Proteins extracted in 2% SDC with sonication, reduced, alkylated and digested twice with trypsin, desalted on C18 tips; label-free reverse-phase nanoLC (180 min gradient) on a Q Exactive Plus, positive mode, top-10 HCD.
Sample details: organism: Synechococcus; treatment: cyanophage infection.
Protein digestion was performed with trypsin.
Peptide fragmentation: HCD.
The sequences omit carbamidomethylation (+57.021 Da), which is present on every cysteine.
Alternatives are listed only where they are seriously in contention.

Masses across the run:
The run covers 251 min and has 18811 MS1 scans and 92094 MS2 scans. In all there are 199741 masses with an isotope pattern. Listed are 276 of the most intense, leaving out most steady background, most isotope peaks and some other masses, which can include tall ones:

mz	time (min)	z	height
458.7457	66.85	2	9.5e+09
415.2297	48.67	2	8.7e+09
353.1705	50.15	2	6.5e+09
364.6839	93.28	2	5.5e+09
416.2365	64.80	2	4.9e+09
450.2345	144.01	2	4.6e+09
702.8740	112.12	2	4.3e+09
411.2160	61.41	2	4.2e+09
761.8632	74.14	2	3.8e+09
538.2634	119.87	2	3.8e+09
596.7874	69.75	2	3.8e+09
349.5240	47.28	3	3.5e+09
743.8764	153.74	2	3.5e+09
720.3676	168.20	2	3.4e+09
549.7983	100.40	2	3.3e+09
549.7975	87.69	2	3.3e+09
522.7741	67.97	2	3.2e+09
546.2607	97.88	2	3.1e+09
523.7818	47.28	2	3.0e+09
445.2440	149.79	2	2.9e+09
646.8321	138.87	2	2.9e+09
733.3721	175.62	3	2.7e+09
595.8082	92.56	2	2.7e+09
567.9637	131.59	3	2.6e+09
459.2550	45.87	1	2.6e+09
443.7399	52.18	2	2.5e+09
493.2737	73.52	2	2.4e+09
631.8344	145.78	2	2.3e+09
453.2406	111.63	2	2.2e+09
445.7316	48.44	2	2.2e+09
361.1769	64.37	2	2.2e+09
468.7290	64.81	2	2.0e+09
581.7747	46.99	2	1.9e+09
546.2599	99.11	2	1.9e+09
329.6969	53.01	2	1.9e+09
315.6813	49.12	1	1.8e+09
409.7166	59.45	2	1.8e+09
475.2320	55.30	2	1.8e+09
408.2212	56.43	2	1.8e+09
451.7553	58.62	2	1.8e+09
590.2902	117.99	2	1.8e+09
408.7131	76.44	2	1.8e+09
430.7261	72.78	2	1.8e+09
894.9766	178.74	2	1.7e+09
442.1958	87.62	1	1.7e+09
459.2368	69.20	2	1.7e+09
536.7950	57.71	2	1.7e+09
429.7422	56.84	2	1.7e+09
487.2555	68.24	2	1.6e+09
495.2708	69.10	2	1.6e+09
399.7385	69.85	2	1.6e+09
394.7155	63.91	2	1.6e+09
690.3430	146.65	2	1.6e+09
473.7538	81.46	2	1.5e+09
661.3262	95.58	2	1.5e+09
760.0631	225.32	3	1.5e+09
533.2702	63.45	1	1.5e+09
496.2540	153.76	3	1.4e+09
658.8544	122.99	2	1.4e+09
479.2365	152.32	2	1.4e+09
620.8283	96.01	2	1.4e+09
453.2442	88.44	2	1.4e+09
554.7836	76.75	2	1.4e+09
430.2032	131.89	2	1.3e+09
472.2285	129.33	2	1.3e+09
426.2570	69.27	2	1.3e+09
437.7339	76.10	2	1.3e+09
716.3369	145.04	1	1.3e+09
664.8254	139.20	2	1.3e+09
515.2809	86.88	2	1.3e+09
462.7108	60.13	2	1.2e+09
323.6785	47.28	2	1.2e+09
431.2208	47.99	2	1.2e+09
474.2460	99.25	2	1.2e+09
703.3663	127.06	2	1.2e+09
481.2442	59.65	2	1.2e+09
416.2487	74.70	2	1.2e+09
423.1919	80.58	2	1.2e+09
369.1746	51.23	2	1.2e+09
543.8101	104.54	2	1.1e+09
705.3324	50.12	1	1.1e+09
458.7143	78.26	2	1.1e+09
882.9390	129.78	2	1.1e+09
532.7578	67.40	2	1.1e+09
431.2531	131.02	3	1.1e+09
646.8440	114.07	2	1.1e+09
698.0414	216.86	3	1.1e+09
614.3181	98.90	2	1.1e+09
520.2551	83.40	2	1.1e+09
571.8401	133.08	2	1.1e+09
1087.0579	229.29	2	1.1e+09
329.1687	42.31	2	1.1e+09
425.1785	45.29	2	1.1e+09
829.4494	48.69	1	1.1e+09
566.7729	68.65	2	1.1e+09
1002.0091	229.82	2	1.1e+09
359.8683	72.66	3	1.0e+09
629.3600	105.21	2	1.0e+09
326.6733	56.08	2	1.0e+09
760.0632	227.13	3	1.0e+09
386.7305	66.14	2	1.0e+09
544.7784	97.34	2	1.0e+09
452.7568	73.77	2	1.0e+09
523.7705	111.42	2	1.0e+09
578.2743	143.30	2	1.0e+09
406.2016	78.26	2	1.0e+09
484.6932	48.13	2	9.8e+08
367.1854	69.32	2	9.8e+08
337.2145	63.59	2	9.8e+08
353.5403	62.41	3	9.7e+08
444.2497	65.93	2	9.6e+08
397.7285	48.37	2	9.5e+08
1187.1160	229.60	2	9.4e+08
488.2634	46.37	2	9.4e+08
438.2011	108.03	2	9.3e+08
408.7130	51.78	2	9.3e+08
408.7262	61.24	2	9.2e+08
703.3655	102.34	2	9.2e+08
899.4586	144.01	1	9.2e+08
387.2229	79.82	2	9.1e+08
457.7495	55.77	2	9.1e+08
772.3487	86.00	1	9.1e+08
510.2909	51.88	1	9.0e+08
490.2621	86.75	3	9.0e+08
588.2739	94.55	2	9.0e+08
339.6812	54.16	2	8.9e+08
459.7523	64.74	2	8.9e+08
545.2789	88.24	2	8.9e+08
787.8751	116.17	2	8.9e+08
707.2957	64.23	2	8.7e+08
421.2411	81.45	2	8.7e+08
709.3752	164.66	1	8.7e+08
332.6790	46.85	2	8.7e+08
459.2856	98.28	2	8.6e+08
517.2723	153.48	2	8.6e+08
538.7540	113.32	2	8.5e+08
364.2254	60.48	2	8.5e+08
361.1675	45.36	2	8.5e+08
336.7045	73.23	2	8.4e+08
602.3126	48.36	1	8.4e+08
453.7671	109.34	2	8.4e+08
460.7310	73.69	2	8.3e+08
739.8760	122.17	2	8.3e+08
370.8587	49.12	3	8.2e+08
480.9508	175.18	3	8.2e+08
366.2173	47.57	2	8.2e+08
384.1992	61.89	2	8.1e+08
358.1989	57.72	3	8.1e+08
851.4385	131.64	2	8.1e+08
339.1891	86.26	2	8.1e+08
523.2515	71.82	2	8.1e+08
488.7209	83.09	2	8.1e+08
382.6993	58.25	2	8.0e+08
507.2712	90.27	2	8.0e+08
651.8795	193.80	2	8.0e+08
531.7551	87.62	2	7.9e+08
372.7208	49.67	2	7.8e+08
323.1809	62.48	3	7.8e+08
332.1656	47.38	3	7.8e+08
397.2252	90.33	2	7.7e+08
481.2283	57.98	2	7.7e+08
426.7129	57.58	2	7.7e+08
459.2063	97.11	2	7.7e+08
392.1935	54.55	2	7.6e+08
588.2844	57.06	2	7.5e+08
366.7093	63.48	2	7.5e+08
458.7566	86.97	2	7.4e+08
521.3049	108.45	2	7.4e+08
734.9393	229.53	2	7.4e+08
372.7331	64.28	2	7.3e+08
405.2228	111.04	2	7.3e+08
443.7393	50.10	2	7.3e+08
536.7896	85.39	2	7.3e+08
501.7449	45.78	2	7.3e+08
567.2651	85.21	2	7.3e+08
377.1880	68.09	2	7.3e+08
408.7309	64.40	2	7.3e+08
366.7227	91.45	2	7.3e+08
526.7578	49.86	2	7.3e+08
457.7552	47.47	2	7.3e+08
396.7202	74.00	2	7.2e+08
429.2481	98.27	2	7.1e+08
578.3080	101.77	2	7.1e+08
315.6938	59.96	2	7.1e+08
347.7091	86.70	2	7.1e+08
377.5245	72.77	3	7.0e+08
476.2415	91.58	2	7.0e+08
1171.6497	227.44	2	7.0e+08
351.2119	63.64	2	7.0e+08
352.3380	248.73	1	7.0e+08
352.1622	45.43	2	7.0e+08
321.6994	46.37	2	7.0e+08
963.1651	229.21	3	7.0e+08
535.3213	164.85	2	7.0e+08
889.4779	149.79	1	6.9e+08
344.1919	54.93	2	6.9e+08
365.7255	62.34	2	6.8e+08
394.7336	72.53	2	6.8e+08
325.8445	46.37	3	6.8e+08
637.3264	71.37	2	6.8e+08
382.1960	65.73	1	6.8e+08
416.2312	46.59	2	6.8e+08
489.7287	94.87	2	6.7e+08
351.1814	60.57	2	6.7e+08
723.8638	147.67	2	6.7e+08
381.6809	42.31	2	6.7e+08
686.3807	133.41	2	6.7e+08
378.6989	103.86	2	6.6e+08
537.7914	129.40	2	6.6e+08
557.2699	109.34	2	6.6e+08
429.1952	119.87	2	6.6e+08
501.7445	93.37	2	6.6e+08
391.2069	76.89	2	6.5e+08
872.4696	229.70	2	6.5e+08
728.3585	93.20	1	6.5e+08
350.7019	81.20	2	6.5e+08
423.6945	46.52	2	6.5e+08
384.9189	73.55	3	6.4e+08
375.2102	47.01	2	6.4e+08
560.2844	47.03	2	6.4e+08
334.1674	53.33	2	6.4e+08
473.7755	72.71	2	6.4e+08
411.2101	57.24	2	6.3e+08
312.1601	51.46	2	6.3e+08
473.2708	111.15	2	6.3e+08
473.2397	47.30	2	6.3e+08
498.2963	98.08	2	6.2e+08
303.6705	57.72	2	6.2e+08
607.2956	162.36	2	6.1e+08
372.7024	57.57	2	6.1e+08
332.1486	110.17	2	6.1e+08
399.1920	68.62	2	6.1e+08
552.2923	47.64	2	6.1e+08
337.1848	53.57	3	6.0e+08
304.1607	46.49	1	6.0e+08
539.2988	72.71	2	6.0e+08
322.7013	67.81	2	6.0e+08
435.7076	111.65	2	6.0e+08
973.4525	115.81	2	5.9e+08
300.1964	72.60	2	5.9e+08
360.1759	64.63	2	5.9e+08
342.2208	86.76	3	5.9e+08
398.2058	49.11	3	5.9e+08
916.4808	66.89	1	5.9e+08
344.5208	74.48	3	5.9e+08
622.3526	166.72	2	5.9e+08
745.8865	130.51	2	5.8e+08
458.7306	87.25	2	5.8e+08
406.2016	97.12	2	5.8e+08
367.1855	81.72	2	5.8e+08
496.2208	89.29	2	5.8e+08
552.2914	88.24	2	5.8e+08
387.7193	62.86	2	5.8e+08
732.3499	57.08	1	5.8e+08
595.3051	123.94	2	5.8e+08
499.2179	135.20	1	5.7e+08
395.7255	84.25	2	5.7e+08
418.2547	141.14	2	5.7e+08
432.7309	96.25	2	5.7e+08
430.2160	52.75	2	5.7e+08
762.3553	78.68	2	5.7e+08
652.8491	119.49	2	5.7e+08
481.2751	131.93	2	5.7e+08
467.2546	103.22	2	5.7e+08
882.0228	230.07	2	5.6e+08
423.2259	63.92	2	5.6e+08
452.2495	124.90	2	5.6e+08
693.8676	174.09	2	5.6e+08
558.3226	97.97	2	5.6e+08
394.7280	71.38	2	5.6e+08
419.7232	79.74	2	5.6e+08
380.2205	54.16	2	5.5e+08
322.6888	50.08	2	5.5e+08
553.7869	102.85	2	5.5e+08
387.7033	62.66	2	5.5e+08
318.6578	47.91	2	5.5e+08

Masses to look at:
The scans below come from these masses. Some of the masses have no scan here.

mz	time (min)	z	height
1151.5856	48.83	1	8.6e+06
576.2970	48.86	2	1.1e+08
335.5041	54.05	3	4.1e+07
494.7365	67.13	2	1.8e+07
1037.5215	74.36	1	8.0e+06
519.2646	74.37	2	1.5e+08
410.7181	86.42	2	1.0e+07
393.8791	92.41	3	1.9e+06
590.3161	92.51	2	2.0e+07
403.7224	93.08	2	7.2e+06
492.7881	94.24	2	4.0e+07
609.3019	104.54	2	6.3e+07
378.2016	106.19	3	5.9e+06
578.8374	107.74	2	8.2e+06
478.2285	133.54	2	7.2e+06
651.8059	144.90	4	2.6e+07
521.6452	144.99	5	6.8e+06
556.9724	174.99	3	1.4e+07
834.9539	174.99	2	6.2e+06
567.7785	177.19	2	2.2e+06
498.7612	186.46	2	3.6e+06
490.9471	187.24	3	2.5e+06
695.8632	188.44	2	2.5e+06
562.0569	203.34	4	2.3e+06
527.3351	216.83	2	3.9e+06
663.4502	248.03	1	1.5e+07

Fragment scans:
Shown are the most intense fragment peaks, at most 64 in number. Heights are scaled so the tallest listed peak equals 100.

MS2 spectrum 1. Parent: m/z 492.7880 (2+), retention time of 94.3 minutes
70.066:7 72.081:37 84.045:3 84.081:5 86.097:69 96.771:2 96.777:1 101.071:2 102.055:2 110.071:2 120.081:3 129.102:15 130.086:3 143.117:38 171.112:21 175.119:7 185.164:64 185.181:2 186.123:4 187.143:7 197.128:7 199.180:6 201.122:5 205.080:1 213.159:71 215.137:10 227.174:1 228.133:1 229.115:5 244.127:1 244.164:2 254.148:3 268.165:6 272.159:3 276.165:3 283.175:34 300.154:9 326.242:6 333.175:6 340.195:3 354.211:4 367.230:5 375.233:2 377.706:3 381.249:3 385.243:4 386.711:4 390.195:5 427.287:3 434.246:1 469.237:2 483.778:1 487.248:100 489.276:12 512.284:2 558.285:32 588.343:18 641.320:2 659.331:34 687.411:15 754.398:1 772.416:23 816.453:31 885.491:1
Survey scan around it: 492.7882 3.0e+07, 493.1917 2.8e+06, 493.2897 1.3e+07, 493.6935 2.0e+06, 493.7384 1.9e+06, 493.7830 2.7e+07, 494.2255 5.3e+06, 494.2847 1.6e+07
Annotated peaks:
mz,ion
205.080,y2
333.175,y3
390.195,y4
487.248,y5
244.127,y5^2
558.285,y6
659.331,y7
772.416,y8
386.711,y8^2
885.491,y9
213.159,b2
326.242,b3
427.287,b4
469.237,y5-18
641.320,y7-18
754.398,y8-18
377.706,y8-18^2
434.246,y9-18^2
185.164,a2
483.778,precursor-18^2
186.123,internal-GK
187.143,internal-IT-28
197.128,internal-IT-18
199.180,internal-LI-28
215.137,internal-IT
227.174,internal-LI
283.175,internal-PGK
340.195,internal-PGKG
354.211,internal-APGK
70.066,imm. P
72.081,imm. V
84.045,imm. E-18
84.081,imm. K-17
86.097,imm. L/I
102.055,imm. E
Candidate: VLITAPGKGE
Probability correct: 99%

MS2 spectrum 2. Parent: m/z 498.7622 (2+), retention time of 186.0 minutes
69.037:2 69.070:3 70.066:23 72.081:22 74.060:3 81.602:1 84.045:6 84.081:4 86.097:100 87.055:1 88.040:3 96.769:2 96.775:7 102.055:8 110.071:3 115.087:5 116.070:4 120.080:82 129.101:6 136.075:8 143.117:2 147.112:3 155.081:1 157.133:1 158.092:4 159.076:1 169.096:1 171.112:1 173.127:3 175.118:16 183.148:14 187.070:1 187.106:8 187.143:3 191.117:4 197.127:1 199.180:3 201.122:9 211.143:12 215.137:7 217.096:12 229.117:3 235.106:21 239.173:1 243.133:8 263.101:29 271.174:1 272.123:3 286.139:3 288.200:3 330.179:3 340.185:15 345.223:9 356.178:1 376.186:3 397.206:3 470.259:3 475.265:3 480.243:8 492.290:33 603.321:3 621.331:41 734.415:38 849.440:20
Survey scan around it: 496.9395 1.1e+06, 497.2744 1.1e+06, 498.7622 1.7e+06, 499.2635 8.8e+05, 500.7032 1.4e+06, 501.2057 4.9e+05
Annotated peaks:
mz,ion
175.118,y1
288.200,y2
345.223,y3
492.290,y4
621.331,y5
734.415,y6
849.440,y7
263.101,b2
376.186,b3
158.092,y1-17
271.174,y2-17
475.265,y4-17
603.321,y5-18
235.106,a2
143.117,internal-GL-28
171.112,internal-GL
201.122,internal-DI-28
215.137,internal-IE-28
229.117,internal-DI
243.133,internal-IE
84.045,imm. E-18
86.097,imm. L/I
88.040,imm. D
102.055,imm. E
120.080,imm. F
Candidate: FDIEFGLR
Probability correct: 99%

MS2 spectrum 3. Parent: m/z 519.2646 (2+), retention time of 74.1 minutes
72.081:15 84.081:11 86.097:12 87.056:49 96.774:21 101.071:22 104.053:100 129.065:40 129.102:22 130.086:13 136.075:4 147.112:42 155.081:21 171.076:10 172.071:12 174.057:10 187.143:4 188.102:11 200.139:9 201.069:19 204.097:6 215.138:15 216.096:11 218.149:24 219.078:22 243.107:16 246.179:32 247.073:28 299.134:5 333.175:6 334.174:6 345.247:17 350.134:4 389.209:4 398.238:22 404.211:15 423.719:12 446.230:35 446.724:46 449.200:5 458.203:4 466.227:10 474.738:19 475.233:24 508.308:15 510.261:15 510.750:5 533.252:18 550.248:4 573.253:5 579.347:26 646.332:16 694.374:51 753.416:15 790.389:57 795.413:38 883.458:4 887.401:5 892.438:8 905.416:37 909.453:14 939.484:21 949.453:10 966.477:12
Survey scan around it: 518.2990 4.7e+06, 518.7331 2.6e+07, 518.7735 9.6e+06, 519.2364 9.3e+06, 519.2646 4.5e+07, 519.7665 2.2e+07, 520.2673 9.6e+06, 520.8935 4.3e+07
Annotated peaks:
mz,ion
147.112,y1
246.179,y2
345.247,y3
508.308,y4
579.347,y5
694.374,y6
795.413,y7
909.453,y8
966.477,y9
129.065,b2
243.107,b3
129.102,y1-18
130.086,y1-17
389.209,y7-18^2
892.438,y8-17
446.230,y8-18^2
446.724,y8-17^2
949.453,y9-17
474.738,y9-18^2
475.233,y9-17^2
101.071,a2
510.261,precursor-18^2
510.750,precursor-17^2
172.071,internal-GN
188.102,internal-NT-28
216.096,internal-NT
334.174,internal-AYV
350.134,internal-DAY
449.200,internal-DAYV
72.081,imm. V
84.081,imm. K-17
87.056,imm. N
136.075,imm. Y
Candidate: AGNTDAYVVK
Probability correct: 99%

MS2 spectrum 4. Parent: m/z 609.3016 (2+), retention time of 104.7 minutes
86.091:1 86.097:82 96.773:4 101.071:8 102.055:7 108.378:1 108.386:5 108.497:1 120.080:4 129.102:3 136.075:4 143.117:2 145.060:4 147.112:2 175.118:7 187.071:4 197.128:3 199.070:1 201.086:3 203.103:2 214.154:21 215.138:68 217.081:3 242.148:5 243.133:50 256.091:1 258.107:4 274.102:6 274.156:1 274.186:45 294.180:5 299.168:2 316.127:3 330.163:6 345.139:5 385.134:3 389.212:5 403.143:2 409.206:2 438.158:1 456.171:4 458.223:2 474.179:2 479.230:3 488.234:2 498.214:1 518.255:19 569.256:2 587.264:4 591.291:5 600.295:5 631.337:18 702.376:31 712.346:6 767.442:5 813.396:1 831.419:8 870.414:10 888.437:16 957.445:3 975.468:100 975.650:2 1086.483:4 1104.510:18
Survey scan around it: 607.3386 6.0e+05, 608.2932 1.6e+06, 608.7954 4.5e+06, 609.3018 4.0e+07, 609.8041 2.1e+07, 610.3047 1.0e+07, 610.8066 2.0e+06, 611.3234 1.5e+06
Annotated peaks:
mz,ion
175.118,y1
274.186,y2
389.212,y3
518.255,y4
631.337,y5
702.376,y6
831.419,y7
888.437,y8
975.468,y9
488.234,y9^2
1104.510,y10
243.133,b2
330.163,b3
587.264,b6
479.230,y9-18^2
498.214,b5-18
569.256,b6-18
215.138,a2
600.295,precursor-18^2
145.060,internal-SG
187.071,internal-GE
199.070,internal-ES-18
201.086,internal-EA
217.081,internal-ES
256.091,internal-ESG-18
258.107,internal-GEA
274.102,internal-ESG
345.139,internal-SGEA
403.143,internal-ESGE
86.097,imm. L/I
102.055,imm. E
Candidate: IESGEAIEDVR
Probability correct: 99%

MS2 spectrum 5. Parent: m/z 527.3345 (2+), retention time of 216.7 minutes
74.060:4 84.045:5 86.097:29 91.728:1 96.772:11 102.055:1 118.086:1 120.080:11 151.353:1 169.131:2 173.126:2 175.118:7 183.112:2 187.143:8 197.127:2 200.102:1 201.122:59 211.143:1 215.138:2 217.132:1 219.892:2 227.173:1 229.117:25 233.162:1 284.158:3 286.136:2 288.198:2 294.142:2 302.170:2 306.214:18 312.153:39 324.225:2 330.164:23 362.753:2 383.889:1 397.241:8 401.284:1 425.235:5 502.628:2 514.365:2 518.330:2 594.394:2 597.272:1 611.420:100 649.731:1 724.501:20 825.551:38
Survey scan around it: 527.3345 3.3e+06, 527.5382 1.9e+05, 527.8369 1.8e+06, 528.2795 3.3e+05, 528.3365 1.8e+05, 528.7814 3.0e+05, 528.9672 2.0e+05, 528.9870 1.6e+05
Annotated peaks:
mz,ion
175.118,y1
288.198,y2
401.284,y3
514.365,y4
611.420,y5
306.214,y5^2
724.501,y6
362.753,y6^2
825.551,y7
229.117,b2
330.164,b3
594.394,y5-17
312.153,b3-18
425.235,b4-18
201.122,a2
302.170,a3
518.330,precursor-18^2
187.143,internal-LT-28
197.127,internal-LT-18
211.143,internal-LP
215.138,internal-LT
227.173,internal-LL
324.225,internal-LPL
74.060,imm. T
86.097,imm. L/I
Candidate: DLTLPLLIR
Probability correct: 98%

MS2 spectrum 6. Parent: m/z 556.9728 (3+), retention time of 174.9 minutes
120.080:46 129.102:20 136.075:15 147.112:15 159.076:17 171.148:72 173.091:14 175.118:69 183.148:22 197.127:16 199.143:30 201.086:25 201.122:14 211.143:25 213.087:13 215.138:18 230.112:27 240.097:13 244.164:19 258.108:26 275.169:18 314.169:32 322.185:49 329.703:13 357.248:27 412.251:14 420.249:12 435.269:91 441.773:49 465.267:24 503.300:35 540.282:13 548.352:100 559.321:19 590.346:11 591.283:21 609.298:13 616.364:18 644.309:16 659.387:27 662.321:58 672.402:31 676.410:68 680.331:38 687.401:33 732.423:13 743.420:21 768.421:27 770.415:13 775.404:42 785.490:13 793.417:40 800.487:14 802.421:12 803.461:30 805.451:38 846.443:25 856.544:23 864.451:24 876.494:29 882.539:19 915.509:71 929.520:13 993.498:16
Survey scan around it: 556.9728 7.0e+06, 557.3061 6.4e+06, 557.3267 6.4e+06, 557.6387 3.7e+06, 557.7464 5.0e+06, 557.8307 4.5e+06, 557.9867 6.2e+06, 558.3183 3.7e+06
Annotated peaks:
mz,ion
175.118,y1
676.410,y5
805.451,y6
876.494,y7
609.298,b5
680.331,b6
793.417,b7
864.451,b8
993.498,b9
659.387,y5-17
591.283,b5-18
662.321,b6-18
775.404,b7-18
846.443,b8-18
215.138,a2
314.169,internal-LAE
Candidate: EIQHTALAEKLLM[+15.9949]R
Probability correct: 90%

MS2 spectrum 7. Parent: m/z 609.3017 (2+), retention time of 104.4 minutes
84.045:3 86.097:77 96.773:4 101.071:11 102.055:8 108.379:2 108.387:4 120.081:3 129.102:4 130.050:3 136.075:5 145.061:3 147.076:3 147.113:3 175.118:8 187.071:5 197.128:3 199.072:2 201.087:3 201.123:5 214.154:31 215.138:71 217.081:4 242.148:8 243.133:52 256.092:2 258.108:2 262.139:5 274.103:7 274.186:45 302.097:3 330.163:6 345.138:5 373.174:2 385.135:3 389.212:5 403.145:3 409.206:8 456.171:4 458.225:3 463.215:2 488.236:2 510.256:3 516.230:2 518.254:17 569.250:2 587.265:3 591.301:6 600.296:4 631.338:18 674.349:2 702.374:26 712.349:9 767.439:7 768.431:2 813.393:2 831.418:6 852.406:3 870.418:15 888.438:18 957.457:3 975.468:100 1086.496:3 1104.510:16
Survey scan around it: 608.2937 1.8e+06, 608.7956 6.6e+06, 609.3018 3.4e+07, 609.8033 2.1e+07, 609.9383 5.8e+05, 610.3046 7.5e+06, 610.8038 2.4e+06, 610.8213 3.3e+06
The same precursor as scan 4 and at about the same time. Shared peaks include scan 4's y4, y5, y6, y7, y8, y9, y9^2 and y10.
Annotated peaks:
mz,ion
175.118,y1
274.186,y2
389.212,y3
518.254,y4
631.338,y5
702.374,y6
831.418,y7
888.438,y8
975.468,y9
488.236,y9^2
1104.510,y10
243.133,b2
330.163,b3
516.230,b5
587.265,b6
957.457,y9-18
1086.496,y10-18
569.250,b6-18
215.138,a2
600.296,precursor-18^2
145.061,internal-SG
187.071,internal-GE
199.072,internal-ES-18
201.087,internal-EA
217.081,internal-ES
256.092,internal-ESG-18
258.108,internal-GEA
274.103,internal-ESG
345.138,internal-SGEA
403.145,internal-ESGE
84.045,imm. E-18
86.097,imm. L/I
102.055,imm. E
Candidate: IESGEAIEDVR
Probability correct: 99%

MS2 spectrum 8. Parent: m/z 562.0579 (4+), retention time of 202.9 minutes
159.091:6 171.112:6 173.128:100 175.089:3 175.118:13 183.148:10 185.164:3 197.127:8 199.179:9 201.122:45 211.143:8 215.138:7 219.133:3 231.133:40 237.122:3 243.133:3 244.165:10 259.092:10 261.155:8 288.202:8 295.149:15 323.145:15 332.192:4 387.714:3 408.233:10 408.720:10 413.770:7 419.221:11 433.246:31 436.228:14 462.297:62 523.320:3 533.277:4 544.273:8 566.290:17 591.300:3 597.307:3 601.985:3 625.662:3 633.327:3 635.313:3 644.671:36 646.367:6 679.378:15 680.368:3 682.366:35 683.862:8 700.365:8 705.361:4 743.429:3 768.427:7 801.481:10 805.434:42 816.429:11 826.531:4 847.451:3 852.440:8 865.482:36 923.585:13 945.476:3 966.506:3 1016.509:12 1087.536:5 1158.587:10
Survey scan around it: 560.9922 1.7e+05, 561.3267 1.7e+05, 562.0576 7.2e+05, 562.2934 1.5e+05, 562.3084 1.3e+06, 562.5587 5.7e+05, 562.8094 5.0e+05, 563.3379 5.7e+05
Annotated peaks:
mz,ion
261.155,y3
332.192,y4
419.221,y5
566.290,y6
679.378,y7
816.429,y8
408.720,y8^2
945.476,y9
1016.509,y10
1087.536,y11
544.273,y11^2
1158.587,y12
700.365,y14^2
805.434,y16^2
601.985,y18^3
625.662,y19^3
966.506,y20^2
644.671,y20^3
682.366,y21^3
201.122,b2
635.313,y13-17^2
173.128,a2
171.112,internal-IG
183.148,internal-PI-28
211.143,internal-PI
323.145,internal-GAGH
523.320,internal-PILQA
Candidate: SLIGAGHPILQAAAEHLFSAGGK
Probability correct: 99%

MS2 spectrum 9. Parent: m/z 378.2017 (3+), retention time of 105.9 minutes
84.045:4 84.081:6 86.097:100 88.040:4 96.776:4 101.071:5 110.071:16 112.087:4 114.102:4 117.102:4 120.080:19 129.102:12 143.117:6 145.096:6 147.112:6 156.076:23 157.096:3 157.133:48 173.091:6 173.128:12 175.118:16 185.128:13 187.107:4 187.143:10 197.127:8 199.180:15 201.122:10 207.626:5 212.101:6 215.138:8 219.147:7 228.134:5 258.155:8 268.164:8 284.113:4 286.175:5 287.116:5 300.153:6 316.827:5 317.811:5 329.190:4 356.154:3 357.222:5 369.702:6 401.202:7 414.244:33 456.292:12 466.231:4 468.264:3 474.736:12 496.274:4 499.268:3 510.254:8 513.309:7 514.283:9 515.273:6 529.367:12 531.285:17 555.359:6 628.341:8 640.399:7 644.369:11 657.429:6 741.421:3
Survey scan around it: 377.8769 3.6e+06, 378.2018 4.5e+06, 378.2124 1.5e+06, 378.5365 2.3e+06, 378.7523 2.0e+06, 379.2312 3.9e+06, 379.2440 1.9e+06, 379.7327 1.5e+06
Annotated peaks:
mz,ion
156.076,y1
287.116,y2
499.268,y4
474.736,y8^2
316.827,y8^3
185.128,b2
157.133,a2
86.097,imm. L/I
110.071,imm. H
Candidate: AIPNTHLVMH
Probability correct: 70%

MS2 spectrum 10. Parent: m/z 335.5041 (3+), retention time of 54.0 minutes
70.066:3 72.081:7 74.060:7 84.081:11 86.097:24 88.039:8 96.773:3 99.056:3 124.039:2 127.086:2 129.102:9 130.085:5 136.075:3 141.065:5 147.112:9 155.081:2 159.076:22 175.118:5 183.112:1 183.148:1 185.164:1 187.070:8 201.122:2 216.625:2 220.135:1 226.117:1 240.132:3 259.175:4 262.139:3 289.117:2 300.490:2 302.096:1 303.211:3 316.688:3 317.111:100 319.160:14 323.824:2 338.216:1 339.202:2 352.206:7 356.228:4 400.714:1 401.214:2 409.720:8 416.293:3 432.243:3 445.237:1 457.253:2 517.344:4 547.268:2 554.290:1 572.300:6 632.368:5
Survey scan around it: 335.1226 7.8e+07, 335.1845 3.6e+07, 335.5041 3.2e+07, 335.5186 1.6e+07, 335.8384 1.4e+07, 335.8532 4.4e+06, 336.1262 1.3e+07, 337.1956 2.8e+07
Annotated peaks:
mz,ion
175.118,y1
303.211,y2
416.293,y3
517.344,y4
259.175,y4^2
632.368,y5
316.688,y5^2
352.206,y6^2
409.720,y7^2
445.237,y8^2
187.070,b2
302.096,b3
400.714,y7-18^2
88.039,a1
159.076,a2
74.060,imm. T
84.081,imm. K-17
86.097,imm. L/I
Candidate: DADADTLKR
Probability correct: 99%

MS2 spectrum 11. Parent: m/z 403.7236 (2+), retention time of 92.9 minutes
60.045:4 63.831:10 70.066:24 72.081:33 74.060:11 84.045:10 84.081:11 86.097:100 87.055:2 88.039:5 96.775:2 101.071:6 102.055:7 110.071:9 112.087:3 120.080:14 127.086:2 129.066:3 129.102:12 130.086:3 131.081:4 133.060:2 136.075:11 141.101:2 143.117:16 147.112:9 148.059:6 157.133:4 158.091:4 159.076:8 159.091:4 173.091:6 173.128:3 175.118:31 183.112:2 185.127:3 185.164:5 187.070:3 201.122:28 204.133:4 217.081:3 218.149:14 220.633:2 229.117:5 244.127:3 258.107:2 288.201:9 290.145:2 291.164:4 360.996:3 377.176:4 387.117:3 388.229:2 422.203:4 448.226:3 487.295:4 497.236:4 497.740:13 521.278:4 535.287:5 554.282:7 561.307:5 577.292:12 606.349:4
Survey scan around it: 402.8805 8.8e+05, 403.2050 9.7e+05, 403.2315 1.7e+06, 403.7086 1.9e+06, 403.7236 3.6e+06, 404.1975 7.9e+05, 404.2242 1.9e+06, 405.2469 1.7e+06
Annotated peaks:
mz,ion
147.112,y1
204.133,y2
291.164,y3
422.203,y4
535.287,y5
159.076,b2
129.102,y1-18
130.086,y1-17
74.060,a1
131.081,a2
60.045,imm. S
84.081,imm. K-17
86.097,imm. L/I
Candidate: TGLLMSGK
Probability correct: 90%

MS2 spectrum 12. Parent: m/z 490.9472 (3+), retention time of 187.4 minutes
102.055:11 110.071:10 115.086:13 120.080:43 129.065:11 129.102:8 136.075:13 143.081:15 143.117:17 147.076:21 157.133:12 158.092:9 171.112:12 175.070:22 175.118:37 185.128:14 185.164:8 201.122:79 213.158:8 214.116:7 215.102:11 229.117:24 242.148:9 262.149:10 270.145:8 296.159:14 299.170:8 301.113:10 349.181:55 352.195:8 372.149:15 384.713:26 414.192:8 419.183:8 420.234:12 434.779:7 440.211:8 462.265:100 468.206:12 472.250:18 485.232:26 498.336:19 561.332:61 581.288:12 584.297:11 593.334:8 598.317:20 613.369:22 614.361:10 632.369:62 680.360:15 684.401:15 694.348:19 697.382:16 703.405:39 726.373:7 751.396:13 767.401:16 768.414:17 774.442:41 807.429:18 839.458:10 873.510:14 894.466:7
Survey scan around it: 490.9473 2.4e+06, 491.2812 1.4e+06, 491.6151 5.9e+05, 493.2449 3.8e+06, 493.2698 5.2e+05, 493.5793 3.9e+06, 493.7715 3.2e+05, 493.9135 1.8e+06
Annotated peaks:
mz,ion
175.118,y1
262.149,y2
349.181,y3
462.265,y4
561.332,y5
632.369,y6
703.405,y7
774.442,y8
873.510,y9
185.128,b2
414.192,b4
485.232,b5
598.317,b6
697.382,b7
768.414,b8
839.458,b9
158.092,y1-17
614.361,y6-18
468.206,b5-17
581.288,b6-17
680.360,b7-17
751.396,b8-17
157.133,a2
115.086,internal-AA-28
143.081,internal-AA
143.117,internal-VA-28
147.076,internal-SS-28
171.112,internal-VA
175.070,internal-SS
185.164,internal-LV-28
201.122,internal-LS
213.158,internal-LV
214.116,internal-AAA
242.148,internal-VAA
299.170,internal-NAL
301.113,internal-ADN
372.149,internal-ADNA
Candidate: IADNALVAAAVLSSR
Probability correct: 99%

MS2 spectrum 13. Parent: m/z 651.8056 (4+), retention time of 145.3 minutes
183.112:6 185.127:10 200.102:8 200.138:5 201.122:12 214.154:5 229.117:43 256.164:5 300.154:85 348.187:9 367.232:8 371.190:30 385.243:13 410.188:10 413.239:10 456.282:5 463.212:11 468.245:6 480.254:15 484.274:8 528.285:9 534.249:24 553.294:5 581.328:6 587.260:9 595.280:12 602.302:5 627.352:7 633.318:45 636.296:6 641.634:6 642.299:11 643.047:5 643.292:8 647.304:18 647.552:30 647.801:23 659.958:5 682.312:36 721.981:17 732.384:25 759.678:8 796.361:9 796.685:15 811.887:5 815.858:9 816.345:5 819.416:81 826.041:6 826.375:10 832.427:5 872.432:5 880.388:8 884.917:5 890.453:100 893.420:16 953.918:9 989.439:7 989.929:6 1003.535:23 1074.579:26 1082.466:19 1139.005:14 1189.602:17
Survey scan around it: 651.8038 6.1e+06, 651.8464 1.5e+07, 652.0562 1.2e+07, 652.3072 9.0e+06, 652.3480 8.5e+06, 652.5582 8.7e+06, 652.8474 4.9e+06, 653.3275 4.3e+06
Annotated peaks:
mz,ion
480.254,y4
595.280,y5
682.312,y6
410.188,y7^2
815.858,y13^2
880.388,y14^2
587.260,y14^3
953.918,y15^2
989.439,y16^2
659.958,y16^3
1082.466,y18^2
721.981,y18^3
1139.005,y19^2
759.678,y19^3
826.041,y21^3
200.138,b2
627.352,b6
811.887,b14^2
893.420,b15^2
641.634,b16^3
183.112,b2-17
884.917,b15-17^2
647.304,precursor-18^4
647.552,precursor-17^4
300.154,internal-LGE
371.190,internal-LGEA
647.801,precursor-17^4 M+1
826.375,y21^3 M+1
Candidate: KAQLGEAFEFDRETYHSDGTFR
Probability correct: 99%

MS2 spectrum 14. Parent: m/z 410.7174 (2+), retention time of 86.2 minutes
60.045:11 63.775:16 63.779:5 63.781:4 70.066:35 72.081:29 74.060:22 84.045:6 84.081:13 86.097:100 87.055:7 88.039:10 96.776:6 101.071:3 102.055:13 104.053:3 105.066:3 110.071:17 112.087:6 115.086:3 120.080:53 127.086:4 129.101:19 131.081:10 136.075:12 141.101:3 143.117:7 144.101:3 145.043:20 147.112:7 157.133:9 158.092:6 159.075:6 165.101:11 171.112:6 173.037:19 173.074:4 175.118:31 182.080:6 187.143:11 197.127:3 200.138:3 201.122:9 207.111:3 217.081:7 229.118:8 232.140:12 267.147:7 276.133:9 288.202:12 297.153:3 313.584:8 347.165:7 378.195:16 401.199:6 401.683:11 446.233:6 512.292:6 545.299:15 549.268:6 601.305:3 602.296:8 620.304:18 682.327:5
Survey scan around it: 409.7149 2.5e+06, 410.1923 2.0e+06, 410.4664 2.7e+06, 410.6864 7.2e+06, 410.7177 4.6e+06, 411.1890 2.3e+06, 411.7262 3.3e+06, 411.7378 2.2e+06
Annotated peaks:
mz,ion
175.118,y1
545.299,y5
276.133,b2
446.233,b4
158.092,y1-17
101.071,a1
72.081,imm. V
84.045,imm. E-18
102.055,imm. E
112.087,imm. R-17
120.080,imm. F
Candidate: QFVAEAR
Probability correct: 85%

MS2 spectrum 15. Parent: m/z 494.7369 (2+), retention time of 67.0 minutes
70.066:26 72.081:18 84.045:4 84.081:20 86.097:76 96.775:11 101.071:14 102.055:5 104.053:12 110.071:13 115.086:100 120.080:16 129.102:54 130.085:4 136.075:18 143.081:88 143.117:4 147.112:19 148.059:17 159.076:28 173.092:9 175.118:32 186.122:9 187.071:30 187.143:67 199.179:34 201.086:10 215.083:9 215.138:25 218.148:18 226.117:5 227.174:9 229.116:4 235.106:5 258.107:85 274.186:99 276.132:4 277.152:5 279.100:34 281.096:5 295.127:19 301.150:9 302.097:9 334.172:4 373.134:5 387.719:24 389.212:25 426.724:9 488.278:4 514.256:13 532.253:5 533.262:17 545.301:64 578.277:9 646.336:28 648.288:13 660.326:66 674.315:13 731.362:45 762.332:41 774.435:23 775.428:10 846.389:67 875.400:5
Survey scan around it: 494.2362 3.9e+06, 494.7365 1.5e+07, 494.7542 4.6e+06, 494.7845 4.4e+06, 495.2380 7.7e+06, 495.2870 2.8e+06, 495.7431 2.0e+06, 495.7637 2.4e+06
Annotated peaks:
mz,ion
175.118,y1
274.186,y2
389.212,y3
488.278,y4
545.301,y5
660.326,y6
731.362,y7
846.389,y8
143.081,b2
258.107,b3
115.086,a2
159.076,internal-AD-28
187.071,internal-AD
302.097,internal-DAN[+0.9840]
373.134,internal-ADAN[+0.9840]
72.081,imm. V
Candidate: AADAN[+0.9840]GVDVR
Probability correct: 99%

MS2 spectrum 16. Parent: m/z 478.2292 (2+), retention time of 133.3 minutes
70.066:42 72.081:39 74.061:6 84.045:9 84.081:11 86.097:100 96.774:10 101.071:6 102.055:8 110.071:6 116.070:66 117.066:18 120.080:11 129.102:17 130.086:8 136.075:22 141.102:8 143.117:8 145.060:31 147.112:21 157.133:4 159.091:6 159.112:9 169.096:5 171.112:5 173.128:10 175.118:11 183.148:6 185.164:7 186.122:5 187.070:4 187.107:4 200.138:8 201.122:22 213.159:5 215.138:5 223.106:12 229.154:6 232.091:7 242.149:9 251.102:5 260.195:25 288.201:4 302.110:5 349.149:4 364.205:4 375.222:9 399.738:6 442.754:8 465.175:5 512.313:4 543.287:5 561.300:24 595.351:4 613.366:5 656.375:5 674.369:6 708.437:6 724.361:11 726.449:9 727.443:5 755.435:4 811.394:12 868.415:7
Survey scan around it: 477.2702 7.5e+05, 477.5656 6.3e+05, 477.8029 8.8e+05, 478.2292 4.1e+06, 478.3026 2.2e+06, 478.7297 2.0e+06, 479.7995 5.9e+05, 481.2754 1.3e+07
Annotated peaks:
mz,ion
147.112,y1
260.195,y2
375.222,y3
561.300,y4
724.361,y5
811.394,y6
868.415,y7
145.060,b2
232.091,b3
129.102,y1-18
130.086,y1-17
543.287,y4-18
117.066,a2
465.175,internal-YWD
84.081,imm. K-17
86.097,imm. L/I
136.075,imm. Y
159.091,imm. W
Candidate: SGSYWDLK
Probability correct: 99%

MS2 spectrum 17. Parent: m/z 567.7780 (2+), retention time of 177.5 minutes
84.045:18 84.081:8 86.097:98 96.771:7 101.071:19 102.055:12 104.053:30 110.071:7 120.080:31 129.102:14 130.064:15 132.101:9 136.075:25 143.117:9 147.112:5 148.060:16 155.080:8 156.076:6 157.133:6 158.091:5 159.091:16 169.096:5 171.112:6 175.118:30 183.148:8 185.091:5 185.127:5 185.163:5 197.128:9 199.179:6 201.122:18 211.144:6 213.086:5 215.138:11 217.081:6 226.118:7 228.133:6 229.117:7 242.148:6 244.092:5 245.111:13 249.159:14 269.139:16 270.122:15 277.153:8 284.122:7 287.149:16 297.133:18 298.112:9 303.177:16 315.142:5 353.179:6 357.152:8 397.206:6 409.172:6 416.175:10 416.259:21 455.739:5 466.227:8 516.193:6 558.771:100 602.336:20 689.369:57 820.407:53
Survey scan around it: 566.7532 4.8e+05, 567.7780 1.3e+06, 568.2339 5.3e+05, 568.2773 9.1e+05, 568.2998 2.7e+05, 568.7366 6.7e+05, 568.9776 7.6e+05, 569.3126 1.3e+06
Annotated peaks:
mz,ion
175.118,y1
303.177,y2
416.259,y3
602.336,y4
689.369,y5
820.407,y6
315.142,b2
158.091,y1-17
297.133,b2-18
516.193,b4-17
101.071,a1
287.149,a2
558.771,precursor-18^2
242.148,internal-IQ
84.045,imm. Q-17
86.097,imm. L/I
104.053,imm. M
159.091,imm. W
Candidate: QWMSWIQR
Probability correct: 99%

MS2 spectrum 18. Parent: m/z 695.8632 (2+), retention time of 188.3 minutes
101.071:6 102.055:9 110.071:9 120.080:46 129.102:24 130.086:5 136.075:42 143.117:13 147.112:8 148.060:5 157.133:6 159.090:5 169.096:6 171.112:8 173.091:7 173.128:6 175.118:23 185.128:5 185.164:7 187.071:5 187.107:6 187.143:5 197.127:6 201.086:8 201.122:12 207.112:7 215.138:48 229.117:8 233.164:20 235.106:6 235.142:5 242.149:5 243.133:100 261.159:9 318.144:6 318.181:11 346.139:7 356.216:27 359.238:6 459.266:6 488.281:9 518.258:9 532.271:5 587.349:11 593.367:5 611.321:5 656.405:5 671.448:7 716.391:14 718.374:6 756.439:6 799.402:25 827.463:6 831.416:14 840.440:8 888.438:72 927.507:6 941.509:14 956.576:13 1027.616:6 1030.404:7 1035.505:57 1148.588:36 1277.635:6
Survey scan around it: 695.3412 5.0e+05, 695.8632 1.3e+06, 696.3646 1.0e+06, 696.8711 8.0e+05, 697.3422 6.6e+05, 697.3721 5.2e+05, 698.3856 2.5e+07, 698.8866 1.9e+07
Annotated peaks:
mz,ion
175.118,y1
359.238,y3
488.281,y4
587.349,y5
716.391,y6
831.416,y7
888.438,y8
1035.505,y9
518.258,y9^2
1148.588,y10
1277.635,y11
243.133,b2
356.216,b3
215.138,a2
157.133,internal-AI-28
173.091,internal-EA-28
185.128,internal-AI
201.086,internal-EA
201.122,internal-EV-28
229.117,internal-EV
233.164,internal-LF-28
261.159,internal-LF
318.181,internal-LFG
102.055,imm. E
120.080,imm. F
Candidate: IELFGDEVEAIR
Probability correct: 99%

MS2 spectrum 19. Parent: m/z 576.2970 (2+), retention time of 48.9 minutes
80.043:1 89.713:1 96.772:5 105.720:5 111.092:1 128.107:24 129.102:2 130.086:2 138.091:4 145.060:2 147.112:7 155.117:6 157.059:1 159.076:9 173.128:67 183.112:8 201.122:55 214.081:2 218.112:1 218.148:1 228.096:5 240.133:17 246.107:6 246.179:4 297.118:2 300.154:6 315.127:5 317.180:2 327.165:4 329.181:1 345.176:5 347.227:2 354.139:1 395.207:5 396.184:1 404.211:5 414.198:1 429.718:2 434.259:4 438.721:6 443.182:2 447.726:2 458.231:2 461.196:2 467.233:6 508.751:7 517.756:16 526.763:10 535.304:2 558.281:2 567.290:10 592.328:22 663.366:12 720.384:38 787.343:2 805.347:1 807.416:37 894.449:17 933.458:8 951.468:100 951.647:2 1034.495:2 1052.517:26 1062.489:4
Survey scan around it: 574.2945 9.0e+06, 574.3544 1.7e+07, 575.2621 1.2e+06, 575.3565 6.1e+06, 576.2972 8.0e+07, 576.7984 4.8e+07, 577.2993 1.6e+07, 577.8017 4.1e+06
Annotated peaks:
mz,ion
147.112,y1
246.179,y2
347.227,y3
434.259,y4
535.304,y5
592.328,y6
663.366,y7
720.384,y8
807.416,y9
404.211,y9^2
894.449,y10
447.726,y10^2
951.468,y11
1052.517,y12
526.763,y12^2
201.122,b2
345.176,b4
129.102,y1-18
130.086,y1-17
395.207,y9-18^2
438.721,y10-18^2
933.458,y11-18
467.233,y11-18^2
1034.495,y12-18
517.756,y12-18^2
183.112,b2-18
240.133,b3-18
327.165,b4-18
414.198,b5-18
173.128,a2
317.180,a4
567.290,precursor-18^2
145.060,internal-GS
159.076,internal-TG
228.096,internal-TGS-18
246.107,internal-TGS
Candidate: VTGSSGAGTSTVK
Probability correct: 99%

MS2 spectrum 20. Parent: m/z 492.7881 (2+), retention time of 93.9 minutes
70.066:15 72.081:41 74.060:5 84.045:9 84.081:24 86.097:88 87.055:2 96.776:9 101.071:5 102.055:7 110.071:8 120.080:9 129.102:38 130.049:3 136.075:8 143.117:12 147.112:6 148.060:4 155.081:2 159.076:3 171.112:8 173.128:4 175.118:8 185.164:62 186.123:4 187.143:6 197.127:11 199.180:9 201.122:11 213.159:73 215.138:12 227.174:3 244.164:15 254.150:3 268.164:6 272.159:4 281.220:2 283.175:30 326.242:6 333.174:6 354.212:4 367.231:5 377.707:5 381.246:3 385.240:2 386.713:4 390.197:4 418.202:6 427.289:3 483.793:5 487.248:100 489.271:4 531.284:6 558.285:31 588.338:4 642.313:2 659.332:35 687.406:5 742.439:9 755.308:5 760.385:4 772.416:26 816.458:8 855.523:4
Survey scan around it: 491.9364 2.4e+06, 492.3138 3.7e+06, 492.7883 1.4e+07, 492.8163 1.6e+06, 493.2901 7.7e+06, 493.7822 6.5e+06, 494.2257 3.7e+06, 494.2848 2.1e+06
The same precursor as scan 1 and at about the same time. Recurring here: scan 1's b4, y3, y4, y5, y6, y7, y8 and y8^2.
Annotated peaks:
mz,ion
148.060,y1
333.174,y3
390.197,y4
487.248,y5
558.285,y6
659.332,y7
772.416,y8
386.713,y8^2
213.159,b2
326.242,b3
427.289,b4
130.049,y1-18
642.313,y7-17
377.707,y8-18^2
185.164,a2
155.081,internal-PG
186.123,internal-GK
187.143,internal-IT-28
197.127,internal-IT-18
199.180,internal-LI-28
215.138,internal-IT
227.174,internal-LI
283.175,internal-PGK
354.212,internal-APGK
70.066,imm. P
72.081,imm. V
74.060,imm. T
84.045,imm. E-18
84.081,imm. K-17
86.097,imm. L/I
102.055,imm. E
Candidate: VLITAPGKGE
Probability correct: 99%

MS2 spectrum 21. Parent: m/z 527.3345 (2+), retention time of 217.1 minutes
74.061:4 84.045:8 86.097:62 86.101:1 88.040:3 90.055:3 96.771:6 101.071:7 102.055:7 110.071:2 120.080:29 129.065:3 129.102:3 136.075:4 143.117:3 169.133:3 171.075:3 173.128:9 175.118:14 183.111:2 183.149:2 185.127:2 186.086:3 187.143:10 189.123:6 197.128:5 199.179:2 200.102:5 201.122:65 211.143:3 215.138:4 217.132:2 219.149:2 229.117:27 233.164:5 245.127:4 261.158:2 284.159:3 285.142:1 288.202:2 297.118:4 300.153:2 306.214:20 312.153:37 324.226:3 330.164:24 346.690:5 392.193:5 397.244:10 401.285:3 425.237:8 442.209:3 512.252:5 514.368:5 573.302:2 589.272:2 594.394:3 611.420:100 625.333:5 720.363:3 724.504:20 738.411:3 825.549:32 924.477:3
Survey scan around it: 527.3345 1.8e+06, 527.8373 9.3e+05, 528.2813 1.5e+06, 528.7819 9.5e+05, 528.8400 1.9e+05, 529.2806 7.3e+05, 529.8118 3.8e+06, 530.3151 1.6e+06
The same precursor as scan 5 and at about the same time. Shared peaks include that scan's y1, y2, y3, y4, y5, y5^2, y6 and y7.
Annotated peaks:
mz,ion
175.118,y1
288.202,y2
401.285,y3
514.368,y4
611.420,y5
306.214,y5^2
724.504,y6
825.549,y7
229.117,b2
330.164,b3
594.394,y5-17
312.153,b3-18
425.237,b4-18
88.040,a1
201.122,a2
183.149,internal-LP-28
187.143,internal-LT-28
197.128,internal-LT-18
211.143,internal-LP
215.138,internal-LT
324.226,internal-LPL
74.061,imm. T
86.097,imm. L/I
Candidate: DLTLPLLIR
Probability correct: 98%

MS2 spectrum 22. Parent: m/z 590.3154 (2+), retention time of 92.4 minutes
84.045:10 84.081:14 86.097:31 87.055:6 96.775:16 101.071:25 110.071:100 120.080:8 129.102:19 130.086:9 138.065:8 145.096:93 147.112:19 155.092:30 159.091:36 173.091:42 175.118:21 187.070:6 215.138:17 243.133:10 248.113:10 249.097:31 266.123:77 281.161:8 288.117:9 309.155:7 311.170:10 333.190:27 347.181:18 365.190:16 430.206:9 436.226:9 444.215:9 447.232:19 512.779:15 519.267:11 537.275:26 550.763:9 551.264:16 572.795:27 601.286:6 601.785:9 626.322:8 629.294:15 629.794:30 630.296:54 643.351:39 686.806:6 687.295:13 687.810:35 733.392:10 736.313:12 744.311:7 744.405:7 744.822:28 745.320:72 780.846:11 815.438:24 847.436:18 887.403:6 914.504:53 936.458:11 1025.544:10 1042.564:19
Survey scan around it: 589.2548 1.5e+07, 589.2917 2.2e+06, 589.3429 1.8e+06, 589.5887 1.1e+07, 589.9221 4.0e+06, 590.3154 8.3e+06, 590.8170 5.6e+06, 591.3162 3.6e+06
Annotated peaks:
mz,ion
147.112,y1
333.190,y2
447.232,y3
643.351,y5
744.405,y6
815.438,y7
914.504,y8
1042.564,y9
266.123,b2
365.190,b3
436.226,b4
537.275,b5
733.392,b7
847.436,b8
129.102,y1-18
130.086,y1-17
430.206,y3-17
626.322,y5-17
1025.544,y9-17
512.779,y9-18^2
248.113,b2-18
249.097,b2-17
347.181,b3-18
519.267,b5-18
309.155,b6-17^2
145.096,internal-AT-28
173.091,internal-AT
311.170,internal-PVN
84.045,imm. Q-17
84.081,imm. K-17
87.055,imm. N
101.071,imm. Q
110.071,imm. H
159.091,imm. W
Candidate: HQVATPVNWK
Probability correct: 99%

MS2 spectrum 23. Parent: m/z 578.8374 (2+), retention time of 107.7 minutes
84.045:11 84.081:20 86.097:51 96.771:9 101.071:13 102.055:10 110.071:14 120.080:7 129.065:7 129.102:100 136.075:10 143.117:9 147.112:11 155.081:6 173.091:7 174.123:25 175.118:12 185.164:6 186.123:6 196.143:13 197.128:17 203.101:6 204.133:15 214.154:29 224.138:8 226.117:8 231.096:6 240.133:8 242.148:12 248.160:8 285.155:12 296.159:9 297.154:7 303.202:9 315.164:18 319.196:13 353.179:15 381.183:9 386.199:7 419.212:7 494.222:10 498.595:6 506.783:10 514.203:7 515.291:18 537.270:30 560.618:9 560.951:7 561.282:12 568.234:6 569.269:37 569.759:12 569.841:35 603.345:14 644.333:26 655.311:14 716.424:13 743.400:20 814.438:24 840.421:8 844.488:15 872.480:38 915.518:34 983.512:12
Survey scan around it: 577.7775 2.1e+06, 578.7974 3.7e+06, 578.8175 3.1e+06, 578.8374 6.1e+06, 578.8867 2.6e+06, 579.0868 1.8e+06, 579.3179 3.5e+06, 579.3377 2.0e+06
Annotated peaks:
mz,ion
147.112,y1
248.160,y2
319.196,y3
603.345,y6
716.424,y7
844.488,y9
915.518,y10
242.148,b2
129.102,y1-18
224.138,b2-18
296.159,b3-17
353.179,b4-17
101.071,a1
214.154,a2
569.841,precursor-18^2
285.155,internal-ING
84.045,imm. Q-17
84.081,imm. K-17
86.097,imm. L/I
Candidate: QIAGAINGLATK
Probability correct: 99%

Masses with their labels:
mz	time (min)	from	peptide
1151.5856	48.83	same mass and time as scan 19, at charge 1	VTGSSGAGTSTVK
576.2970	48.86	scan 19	VTGSSGAGTSTVK
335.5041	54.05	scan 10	DADADTLKR
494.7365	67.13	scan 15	AADAN[+0.9840]GVDVR
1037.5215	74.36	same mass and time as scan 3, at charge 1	AGNTDAYVVK
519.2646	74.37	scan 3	AGNTDAYVVK
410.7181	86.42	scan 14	QFVAEAR
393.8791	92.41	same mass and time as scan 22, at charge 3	HQVATPVNWK
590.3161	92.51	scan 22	HQVATPVNWK
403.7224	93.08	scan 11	TGLLMSGK
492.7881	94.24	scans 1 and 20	VLITAPGKGE
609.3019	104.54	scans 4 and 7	IESGEAIEDVR
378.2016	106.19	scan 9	AIPNTHLVMH (uncertain)
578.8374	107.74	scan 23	QIAGAINGLATK
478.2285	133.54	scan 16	SGSYWDLK
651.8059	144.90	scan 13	KAQLGEAFEFDRETYHSDGTFR
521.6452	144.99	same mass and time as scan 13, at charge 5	KAQLGEAFEFDRETYHSDGTFR
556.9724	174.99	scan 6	EIQHTALAEKLLM[+15.9949]R
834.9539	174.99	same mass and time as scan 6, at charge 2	EIQHTALAEKLLM[+15.9949]R
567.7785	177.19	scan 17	QWMSWIQR
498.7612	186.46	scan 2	FDIEFGLR
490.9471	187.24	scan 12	IADNALVAAAVLSSR
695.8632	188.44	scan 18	IELFGDEVEAIR
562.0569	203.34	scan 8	SLIGAGHPILQAAAEHLFSAGGK
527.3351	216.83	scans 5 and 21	DLTLPLLIR
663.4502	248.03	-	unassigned